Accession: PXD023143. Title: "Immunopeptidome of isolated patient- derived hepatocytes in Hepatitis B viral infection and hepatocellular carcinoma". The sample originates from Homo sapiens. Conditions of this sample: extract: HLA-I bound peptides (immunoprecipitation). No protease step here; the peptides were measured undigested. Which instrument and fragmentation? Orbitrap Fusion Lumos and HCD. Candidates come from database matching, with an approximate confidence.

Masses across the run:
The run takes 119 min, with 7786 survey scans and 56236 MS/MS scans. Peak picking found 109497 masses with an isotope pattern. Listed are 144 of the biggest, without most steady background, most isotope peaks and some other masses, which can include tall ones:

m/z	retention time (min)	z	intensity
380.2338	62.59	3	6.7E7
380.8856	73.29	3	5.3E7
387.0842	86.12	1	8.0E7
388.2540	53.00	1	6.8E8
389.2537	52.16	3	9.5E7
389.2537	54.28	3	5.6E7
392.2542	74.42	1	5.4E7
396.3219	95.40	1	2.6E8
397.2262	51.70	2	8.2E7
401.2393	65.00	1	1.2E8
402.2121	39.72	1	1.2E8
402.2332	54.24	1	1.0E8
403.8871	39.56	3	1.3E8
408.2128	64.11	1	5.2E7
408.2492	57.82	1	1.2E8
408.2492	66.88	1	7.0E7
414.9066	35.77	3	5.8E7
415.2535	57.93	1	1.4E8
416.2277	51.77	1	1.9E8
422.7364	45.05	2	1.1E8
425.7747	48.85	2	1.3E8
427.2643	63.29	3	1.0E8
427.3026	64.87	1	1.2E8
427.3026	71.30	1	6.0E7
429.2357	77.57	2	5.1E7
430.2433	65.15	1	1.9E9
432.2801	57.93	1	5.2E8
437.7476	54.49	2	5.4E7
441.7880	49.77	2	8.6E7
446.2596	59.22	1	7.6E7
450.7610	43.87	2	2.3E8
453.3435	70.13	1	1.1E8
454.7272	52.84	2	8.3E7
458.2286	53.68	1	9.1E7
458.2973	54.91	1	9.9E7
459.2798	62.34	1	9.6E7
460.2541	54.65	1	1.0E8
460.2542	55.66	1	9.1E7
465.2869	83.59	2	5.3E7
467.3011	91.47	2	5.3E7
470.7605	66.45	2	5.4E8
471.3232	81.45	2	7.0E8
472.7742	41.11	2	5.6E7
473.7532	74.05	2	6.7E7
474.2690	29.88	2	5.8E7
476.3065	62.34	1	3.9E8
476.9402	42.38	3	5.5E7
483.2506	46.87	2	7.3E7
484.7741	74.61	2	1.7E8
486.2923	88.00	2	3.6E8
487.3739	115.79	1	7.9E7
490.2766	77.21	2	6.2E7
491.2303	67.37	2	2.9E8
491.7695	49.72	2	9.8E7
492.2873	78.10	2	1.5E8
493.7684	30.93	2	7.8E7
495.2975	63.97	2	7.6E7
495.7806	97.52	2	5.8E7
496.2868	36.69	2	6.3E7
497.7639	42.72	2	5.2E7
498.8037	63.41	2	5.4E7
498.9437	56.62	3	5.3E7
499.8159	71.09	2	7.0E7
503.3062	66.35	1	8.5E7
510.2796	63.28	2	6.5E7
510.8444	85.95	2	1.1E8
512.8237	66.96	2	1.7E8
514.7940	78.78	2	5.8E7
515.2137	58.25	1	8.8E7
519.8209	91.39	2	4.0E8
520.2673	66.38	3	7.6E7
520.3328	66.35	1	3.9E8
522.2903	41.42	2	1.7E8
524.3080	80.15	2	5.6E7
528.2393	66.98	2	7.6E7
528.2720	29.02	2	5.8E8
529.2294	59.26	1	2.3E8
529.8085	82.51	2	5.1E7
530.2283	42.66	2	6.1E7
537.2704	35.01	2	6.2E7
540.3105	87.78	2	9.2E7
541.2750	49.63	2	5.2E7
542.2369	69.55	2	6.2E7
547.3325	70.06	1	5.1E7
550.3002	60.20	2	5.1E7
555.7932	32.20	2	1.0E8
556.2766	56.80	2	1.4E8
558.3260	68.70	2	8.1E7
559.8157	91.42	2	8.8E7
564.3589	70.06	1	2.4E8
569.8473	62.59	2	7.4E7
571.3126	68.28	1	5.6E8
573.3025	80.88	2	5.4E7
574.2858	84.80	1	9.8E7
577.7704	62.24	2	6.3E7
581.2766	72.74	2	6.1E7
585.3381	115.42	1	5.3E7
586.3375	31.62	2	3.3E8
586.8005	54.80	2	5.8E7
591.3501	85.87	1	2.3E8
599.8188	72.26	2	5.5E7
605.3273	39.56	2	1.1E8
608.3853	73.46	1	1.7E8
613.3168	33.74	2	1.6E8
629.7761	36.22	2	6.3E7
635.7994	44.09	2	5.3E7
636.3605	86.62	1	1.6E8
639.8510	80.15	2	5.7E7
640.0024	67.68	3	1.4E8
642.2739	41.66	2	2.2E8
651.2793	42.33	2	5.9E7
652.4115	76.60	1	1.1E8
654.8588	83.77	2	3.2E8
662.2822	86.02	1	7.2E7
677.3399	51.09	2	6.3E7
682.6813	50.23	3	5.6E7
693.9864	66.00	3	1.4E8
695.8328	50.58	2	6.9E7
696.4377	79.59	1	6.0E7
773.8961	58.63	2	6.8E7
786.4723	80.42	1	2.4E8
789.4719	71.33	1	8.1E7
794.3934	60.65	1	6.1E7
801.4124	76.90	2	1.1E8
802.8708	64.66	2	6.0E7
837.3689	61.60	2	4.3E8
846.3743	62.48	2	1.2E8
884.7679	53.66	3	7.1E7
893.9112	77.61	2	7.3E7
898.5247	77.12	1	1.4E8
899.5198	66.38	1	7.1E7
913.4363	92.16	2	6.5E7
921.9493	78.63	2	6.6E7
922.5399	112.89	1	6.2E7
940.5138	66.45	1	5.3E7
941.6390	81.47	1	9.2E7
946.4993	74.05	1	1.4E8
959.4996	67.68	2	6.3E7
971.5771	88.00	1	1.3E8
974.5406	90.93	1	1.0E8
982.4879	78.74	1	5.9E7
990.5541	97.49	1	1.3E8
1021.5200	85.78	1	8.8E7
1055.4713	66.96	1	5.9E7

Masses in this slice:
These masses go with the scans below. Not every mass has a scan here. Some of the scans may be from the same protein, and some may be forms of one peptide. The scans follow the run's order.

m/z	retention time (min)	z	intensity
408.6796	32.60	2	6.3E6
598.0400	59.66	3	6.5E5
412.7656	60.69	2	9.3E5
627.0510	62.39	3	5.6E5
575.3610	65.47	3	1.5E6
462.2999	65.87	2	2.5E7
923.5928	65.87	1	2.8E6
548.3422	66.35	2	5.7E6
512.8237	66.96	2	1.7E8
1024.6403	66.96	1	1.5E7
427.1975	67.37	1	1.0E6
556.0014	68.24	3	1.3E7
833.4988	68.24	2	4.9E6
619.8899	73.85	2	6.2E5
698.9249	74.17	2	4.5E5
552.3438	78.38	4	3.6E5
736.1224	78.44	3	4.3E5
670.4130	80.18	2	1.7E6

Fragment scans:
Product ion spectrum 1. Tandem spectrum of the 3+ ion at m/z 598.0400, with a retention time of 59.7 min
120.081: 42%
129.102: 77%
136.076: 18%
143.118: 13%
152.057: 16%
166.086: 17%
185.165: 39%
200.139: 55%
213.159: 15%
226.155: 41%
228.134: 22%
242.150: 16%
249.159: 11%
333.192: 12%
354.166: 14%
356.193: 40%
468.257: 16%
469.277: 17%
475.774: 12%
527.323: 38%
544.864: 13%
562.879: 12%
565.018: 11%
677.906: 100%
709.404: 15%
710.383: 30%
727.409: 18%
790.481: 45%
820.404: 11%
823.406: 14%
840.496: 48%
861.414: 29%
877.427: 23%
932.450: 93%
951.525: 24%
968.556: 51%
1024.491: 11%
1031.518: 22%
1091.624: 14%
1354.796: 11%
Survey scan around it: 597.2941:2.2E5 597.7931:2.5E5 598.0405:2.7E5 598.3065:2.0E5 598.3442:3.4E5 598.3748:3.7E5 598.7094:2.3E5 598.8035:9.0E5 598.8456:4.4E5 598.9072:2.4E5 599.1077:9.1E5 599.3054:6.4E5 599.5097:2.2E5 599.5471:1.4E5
Best match: VLPKPALVASRVEVSKV - tentative
Source protein: Carbamoyl-phosphate synthase [ammonia], mitochondrial (CPS1, P31327), if the peptide is right
Fragment assignments:
1354.796	y13
677.906	y13^2
790.481	y15^2
527.323	y15^3
565.018	y16^3
213.159	b2
185.165	a2

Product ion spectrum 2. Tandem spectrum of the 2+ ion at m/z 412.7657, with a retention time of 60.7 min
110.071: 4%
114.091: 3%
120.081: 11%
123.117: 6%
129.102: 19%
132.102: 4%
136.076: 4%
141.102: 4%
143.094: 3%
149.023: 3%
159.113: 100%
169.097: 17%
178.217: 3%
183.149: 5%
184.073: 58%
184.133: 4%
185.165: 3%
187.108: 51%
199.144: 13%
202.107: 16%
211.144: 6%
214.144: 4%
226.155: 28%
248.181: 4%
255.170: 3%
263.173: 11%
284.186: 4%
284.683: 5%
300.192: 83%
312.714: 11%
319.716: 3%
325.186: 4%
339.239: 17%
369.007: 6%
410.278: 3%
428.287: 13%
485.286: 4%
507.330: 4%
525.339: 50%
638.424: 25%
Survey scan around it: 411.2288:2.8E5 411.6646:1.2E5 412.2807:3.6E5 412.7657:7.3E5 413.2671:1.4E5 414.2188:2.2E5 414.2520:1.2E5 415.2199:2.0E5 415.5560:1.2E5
Best match: SVLPKPAL - leaning
Source protein: Carbamoyl-phosphate synthase [ammonia], mitochondrial (CPS1, P31327), if the peptide is right
Fragment assignments:
132.102	y1
428.287	y4
638.424	y6
319.716	y6^2
187.108	b2
300.192	b3
525.339	b5
263.173	b5^2
114.091	y1-18
410.278	y4-18
169.097	b2-18
507.330	b5-18
159.113	a2
183.149	int LP-28
211.144	int LP
226.155	int PK
339.239	int LPK

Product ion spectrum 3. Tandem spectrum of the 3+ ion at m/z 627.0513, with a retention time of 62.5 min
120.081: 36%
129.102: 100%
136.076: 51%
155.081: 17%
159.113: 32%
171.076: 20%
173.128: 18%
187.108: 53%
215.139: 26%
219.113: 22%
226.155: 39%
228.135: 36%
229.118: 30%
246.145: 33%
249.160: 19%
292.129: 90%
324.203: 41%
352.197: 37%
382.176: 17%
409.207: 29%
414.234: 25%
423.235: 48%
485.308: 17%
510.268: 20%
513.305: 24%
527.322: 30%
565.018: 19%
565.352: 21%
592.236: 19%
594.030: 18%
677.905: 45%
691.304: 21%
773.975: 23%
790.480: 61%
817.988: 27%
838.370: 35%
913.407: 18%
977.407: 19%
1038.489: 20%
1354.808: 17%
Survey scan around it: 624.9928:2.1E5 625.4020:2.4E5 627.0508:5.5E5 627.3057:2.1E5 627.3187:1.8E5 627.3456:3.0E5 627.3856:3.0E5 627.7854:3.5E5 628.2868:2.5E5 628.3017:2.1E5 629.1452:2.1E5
Best match: SVLPKPALVASRVEVSKV - tentative
Source protein: Carbamoyl-phosphate synthase [ammonia], mitochondrial (CPS1, P31327), if the peptide is right
Fragment assignments:
1354.808	y13
677.905	y13^2
790.480	y15^2
527.322	y15^3
565.018	y16^3
187.108	b2
773.975	b15^2
159.113	a2
565.352	y16^3 isotope

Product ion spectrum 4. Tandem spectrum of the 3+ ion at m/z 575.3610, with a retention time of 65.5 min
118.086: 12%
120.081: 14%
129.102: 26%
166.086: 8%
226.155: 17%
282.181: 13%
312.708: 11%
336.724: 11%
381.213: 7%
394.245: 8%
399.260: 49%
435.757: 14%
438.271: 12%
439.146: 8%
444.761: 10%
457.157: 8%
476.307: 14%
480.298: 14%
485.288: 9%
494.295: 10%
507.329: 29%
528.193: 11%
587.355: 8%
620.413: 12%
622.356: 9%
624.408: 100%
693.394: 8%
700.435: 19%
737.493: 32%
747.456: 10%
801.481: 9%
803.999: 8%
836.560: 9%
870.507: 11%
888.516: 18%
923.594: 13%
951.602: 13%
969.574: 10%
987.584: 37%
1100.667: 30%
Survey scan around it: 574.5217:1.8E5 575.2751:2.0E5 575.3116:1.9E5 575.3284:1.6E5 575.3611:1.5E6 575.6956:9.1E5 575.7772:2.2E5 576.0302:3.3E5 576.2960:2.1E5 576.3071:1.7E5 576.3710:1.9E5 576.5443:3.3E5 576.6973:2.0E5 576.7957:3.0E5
Best match: KGKATTITSVLPKPALV - confident
Source protein: Carbamoyl-phosphate synthase [ammonia], mitochondrial (CPS1, P31327)
Fragment assignments:
118.086	y1
399.260	y4
624.408	y6
312.708	y6^2
737.493	y7
836.560	y8
923.594	y9
587.355	b6
700.435	b7
801.481	b8
888.516	b9
444.761	b9^2
987.584	b10
494.295	b10^2
1100.667	b11
747.456	b15^2
803.999	b16^2
870.507	b9-18
435.757	b9-18^2
969.574	b10-18
485.288	b10-18^2
226.155	int PK
282.181	int PAL
394.245	int PKPA
507.329	int PKPAL

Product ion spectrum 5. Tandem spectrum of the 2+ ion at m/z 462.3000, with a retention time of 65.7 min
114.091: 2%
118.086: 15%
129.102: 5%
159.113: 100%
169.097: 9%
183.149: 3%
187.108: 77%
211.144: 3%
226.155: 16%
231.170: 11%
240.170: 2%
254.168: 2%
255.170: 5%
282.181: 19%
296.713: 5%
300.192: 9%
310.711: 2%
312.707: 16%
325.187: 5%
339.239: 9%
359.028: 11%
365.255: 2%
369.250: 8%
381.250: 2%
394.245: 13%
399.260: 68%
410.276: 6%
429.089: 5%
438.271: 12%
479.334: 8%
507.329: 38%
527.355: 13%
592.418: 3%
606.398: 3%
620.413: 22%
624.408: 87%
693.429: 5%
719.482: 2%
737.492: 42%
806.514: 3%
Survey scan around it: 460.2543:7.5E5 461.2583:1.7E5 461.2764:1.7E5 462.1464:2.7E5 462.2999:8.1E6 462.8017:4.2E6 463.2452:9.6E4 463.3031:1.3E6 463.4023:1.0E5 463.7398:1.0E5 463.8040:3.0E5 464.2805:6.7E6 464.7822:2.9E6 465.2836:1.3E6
Against scan 4, the neutral mass is about 800.48 Da lighter. Shared peaks include that scan's y1, y4, y6, y6^2 and y7. Shifted by that mass: that scan's b10 to 187.108 (b2 here), b11 to 300.192 (b3 here).
Best match: SVLPKPALV - confident
Source protein: Carbamoyl-phosphate synthase [ammonia], mitochondrial (CPS1, P31327)
Fragment assignments:
118.086	y1
231.170	y2
399.260	y4
527.355	y5
624.408	y6
312.707	y6^2
737.492	y7
369.250	y7^2
187.108	b2
300.192	b3
693.429	b7
806.514	b8
381.250	y4-18
169.097	b2-18
282.181	b3-18
507.329	b5-18
254.168	b5-18^2
159.113	a2
183.149	int LP-28
211.144	int LP
226.155	int PK
339.239	int LPK
394.245	int PKPA
410.276	int KPAL

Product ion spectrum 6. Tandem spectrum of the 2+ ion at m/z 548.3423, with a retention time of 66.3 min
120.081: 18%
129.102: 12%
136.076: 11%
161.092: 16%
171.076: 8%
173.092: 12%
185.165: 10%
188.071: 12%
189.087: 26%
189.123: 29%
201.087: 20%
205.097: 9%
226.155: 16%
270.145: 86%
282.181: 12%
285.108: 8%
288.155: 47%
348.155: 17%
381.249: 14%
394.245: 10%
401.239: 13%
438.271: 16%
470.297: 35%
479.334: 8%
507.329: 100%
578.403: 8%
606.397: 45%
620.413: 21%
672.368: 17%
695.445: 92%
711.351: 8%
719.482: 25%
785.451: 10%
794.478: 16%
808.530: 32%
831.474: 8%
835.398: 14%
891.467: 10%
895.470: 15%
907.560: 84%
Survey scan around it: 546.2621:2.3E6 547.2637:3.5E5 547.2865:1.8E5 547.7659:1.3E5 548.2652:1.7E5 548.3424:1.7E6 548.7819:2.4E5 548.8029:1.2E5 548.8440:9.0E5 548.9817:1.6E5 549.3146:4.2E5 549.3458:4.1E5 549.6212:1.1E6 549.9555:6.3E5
Best match: TSVLPKPALVA - confident
Source protein: Carbamoyl-phosphate synthase [ammonia], mitochondrial (CPS1, P31327)
Fragment assignments:
189.123	y2
470.297	y5
695.445	y7
808.530	y8
189.087	b2
288.155	b3
401.239	b4
794.478	b8
907.560	b9
171.076	b2-18
270.145	b3-18
161.092	a2
226.155	int PK
282.181	int PAL
381.249	int PALV
394.245	int PKPA
507.329	int PKPAL
606.397	int PKPALV

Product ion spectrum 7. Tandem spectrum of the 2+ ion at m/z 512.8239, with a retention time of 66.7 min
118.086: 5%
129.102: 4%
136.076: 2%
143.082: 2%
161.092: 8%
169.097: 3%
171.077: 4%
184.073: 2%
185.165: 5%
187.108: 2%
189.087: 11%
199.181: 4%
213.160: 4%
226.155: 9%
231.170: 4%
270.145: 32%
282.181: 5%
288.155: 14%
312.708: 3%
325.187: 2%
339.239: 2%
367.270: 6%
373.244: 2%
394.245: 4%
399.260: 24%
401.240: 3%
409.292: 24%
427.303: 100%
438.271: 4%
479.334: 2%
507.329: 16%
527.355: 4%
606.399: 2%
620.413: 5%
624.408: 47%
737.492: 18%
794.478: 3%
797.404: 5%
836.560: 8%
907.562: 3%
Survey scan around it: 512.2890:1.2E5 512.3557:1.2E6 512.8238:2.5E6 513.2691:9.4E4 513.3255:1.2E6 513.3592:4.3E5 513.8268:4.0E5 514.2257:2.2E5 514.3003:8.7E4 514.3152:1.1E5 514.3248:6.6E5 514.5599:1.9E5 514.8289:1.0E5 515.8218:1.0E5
Compared with scan 6, this peptide measures about 71.04 Da lighter. Shared peaks include that scan's b2, b3, b4, b8 and b9. Shifted by that mass: that scan's y2 to 118.086 (y1 here), y5 to 399.260 (y4 here), y7 to 624.408 (y6 here), y8 to 737.492 (y7 here).
Best match: TSVLPKPALV - confident
Source protein: Carbamoyl-phosphate synthase [ammonia], mitochondrial (CPS1, P31327)
Fragment assignments:
118.086	y1
231.170	y2
399.260	y4
527.355	y5
624.408	y6
312.708	y6^2
737.492	y7
836.560	y8
189.087	b2
288.155	b3
401.240	b4
794.478	b8
907.562	b9
213.160	y2-18
171.077	b2-18
270.145	b3-18
161.092	a2
373.244	a4
169.097	int PA
187.108	int SV
226.155	int PK
282.181	int PAL
339.239	int LPK
394.245	int PKPA
507.329	int PKPAL

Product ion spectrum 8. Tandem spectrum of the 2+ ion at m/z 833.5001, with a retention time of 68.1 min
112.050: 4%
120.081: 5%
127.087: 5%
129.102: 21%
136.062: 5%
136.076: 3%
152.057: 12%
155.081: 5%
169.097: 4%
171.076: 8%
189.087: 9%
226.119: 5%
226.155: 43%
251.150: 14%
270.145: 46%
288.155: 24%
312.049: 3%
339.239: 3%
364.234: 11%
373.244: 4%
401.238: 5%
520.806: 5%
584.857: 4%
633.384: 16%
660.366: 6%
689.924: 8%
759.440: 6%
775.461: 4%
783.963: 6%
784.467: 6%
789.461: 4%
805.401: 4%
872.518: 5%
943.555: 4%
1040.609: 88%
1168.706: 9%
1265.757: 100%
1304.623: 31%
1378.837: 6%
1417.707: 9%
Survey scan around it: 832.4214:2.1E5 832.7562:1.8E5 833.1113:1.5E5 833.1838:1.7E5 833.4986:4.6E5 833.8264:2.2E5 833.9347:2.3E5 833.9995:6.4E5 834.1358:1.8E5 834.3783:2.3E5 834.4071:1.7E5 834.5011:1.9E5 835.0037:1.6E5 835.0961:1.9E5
Against scan 6, this peptide measures about 570.32 Da heavier. The peaks in common include scan 6's b2, b3 and b4. Shifted by that mass: that scan's y2 to 759.440 (y7 here), y5 to 1040.609 (y10 here), y7 to 1265.757 (y12 here), y8 to 1378.837 (y13 here).
Best match: TSVLPKPALVASRVEV - confident
Source protein: Carbamoyl-phosphate synthase [ammonia], mitochondrial (CPS1, P31327)
Fragment assignments:
660.366	y6
759.440	y7
872.518	y8
943.555	y9
1040.609	y10
520.806	y10^2
1168.706	y11
584.857	y11^2
1265.757	y12
633.384	y12^2
1378.837	y13
689.924	y13^2
189.087	b2
288.155	b3
401.238	b4
171.076	b2-18
270.145	b3-18
373.244	a4
169.097	int PA
226.155	int PK
339.239	int LPK

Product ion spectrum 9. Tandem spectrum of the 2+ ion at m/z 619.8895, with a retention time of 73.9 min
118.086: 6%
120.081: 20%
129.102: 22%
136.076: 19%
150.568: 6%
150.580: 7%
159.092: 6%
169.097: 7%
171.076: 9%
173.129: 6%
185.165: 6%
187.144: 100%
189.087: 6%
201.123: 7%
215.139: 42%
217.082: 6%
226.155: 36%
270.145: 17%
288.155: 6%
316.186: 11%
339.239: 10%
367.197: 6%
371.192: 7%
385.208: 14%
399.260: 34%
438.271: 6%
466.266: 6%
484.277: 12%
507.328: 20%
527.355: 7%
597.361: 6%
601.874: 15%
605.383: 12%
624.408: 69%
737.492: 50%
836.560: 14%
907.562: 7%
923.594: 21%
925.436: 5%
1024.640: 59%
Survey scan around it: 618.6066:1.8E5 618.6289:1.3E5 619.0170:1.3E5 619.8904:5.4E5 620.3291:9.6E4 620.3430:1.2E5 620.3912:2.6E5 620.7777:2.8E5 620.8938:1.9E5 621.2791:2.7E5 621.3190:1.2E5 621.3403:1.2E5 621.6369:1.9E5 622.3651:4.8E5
Compared with scan 7, the neutral mass is about 214.13 Da heavier. Shared peaks include that scan's y1, y4, y5, y6, y7 and y8.
Best match: TITSVLPKPALV - confident
Source protein: Carbamoyl-phosphate synthase [ammonia], mitochondrial (CPS1, P31327)
Fragment assignments:
118.086	y1
399.260	y4
527.355	y5
624.408	y6
737.492	y7
836.560	y8
923.594	y9
1024.640	y10
215.139	b2
316.186	b3
385.208	b4-18
484.277	b5-18
597.361	b6-18
187.144	a2
169.097	int PA
171.076	int TS-18
189.087	int TS
226.155	int PK
270.145	int TSV-18
288.155	int TSV
339.239	int LPK
507.328	int PKPAL

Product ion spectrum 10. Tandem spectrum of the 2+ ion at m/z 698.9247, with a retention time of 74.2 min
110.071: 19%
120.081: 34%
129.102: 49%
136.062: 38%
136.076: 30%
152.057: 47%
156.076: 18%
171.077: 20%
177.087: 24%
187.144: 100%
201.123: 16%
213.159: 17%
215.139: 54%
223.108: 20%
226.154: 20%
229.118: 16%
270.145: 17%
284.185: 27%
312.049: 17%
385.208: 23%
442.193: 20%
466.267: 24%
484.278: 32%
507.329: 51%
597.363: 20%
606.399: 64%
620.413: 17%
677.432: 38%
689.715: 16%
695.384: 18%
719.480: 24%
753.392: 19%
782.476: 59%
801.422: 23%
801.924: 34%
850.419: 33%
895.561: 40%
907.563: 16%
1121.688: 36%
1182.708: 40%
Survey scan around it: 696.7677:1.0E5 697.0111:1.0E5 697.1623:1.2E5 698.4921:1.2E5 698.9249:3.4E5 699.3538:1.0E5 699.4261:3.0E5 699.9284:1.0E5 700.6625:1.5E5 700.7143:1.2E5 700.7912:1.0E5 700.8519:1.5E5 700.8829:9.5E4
Relative to scan 9, the neutral mass is about 158.07 Da heavier. The peaks in common include that scan's b2. Shifted by that mass: scan 9's y6 to 782.476 (y8 here), y7 to 895.561 (y9 here), y10 to 1182.708 (y12 here).
Best match: TITSVLPKPALVAS - fairly confident
Source protein: Carbamoyl-phosphate synthase [ammonia], mitochondrial (CPS1, P31327)
Fragment assignments:
177.087	y2
782.476	y8
895.561	y9
1182.708	y12
215.139	b2
1121.688	b11
385.208	b4-18
484.278	b5-18
597.363	b6-18
187.144	a2
507.329	int PKPAL
606.399	int PKPALV

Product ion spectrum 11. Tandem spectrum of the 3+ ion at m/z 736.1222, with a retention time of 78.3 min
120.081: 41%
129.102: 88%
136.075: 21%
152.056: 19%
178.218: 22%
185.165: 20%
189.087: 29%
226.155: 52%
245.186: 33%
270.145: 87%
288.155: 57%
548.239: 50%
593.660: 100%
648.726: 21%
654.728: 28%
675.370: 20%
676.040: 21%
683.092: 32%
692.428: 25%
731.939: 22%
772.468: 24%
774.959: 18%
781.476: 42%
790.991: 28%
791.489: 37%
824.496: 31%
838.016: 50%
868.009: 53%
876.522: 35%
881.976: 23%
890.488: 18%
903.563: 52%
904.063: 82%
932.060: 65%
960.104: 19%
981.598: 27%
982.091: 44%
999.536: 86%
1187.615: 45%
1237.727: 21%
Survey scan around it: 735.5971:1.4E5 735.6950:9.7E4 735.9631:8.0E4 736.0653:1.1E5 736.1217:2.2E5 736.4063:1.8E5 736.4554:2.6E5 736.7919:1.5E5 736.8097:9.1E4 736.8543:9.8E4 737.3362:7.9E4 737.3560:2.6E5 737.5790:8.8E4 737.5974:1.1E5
Compared with scan 8, the neutral mass is about 540.36 Da heavier. Recurring here: scan 8's b2 and b3. Shifted by that mass, divided by the ion's charge: that scan's y10^2 to 790.991 (y15^2 here), y12^2 to 903.563 (y17^2 here), y13^2 to 960.104 (y18^2 here).
Best match: TSVLPKPALVASRVEVSKVLI - fairly confident
Source protein: Carbamoyl-phosphate synthase [ammonia], mitochondrial (CPS1, P31327)
Fragment assignments:
245.186	y2
790.991	y15^2
903.563	y17^2
960.104	y18^2
189.087	b2
288.155	b3
774.959	b15^2
824.496	b16^2
868.009	b17^2
932.060	b18^2
981.598	b19^2
270.145	b3-18
791.489	y15^2 isotope
904.063	y17^2 isotope
982.091	b19^2 isotope

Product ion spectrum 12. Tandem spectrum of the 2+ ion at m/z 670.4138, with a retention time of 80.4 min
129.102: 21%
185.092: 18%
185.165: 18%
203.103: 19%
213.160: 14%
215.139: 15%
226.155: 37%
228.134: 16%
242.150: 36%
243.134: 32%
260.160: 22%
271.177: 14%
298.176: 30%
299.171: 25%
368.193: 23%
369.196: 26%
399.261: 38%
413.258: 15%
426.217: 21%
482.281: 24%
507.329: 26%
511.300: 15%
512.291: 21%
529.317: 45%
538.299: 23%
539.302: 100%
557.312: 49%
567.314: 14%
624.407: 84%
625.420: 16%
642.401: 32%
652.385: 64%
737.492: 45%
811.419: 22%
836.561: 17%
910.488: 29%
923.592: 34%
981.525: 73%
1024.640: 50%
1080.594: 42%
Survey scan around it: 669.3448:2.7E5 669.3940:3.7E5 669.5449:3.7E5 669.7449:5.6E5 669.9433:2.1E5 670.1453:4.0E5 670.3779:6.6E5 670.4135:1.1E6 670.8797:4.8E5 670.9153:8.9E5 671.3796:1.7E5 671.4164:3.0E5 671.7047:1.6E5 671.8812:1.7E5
Relative to scan 9, this peptide measures about 101.05 Da heavier. The peaks in common include scan 9's y4, y6, y7, y8, y9 and y10.
Best match: TTITSVLPKPALV - confident
Source protein: Carbamoyl-phosphate synthase [ammonia], mitochondrial (CPS1, P31327)
Fragment assignments:
399.261	y4
624.407	y6
737.492	y7
836.561	y8
923.592	y9
1024.640	y10
203.103	b2
213.160	y2-18
185.092	b2-18
298.176	b3-18
511.300	b10-17^2
507.329	int PKPAL
Apparently also in the isolation window: KLLDPEDVAVQL, charge 2, m/z 670.38; its peaks: y2 260.160, b7 811.419, b8 910.488, b9 981.525, b10 1080.594

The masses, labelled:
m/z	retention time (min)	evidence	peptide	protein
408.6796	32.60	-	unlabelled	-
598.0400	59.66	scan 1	VLPKPALVASRVEVSKV (uncertain)	CPS1, if the peptide is right
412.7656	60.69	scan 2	SVLPKPAL (uncertain)	CPS1, if the peptide is right
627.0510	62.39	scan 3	SVLPKPALVASRVEVSKV (uncertain)	CPS1, if the peptide is right
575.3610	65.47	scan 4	KGKATTITSVLPKPALV	CPS1
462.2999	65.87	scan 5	SVLPKPALV	CPS1
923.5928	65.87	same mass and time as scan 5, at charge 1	SVLPKPALV	CPS1
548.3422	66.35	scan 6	TSVLPKPALVA	CPS1
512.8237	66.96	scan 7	TSVLPKPALV	CPS1
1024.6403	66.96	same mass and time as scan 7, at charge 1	TSVLPKPALV	CPS1
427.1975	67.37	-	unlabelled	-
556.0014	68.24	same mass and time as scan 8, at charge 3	TSVLPKPALVASRVEV	CPS1
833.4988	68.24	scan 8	TSVLPKPALVASRVEV	CPS1
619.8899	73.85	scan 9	TITSVLPKPALV	CPS1
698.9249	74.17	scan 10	TITSVLPKPALVAS	CPS1
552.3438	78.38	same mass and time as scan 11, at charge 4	TSVLPKPALVASRVEVSKVLI	CPS1
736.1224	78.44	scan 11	TSVLPKPALVASRVEVSKVLI	CPS1
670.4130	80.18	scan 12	TTITSVLPKPALV	CPS1

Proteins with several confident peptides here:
- Scans 4, 5, 6, 7, 8, 9, 10, 11 and 12: 9 peptides of Carbamoyl-phosphate synthase [ammonia], mitochondrial (CPS1, P31327). These scans cover residues 400-427 of its 1500 residues. Scans 1, 2 and 3 may belong here too.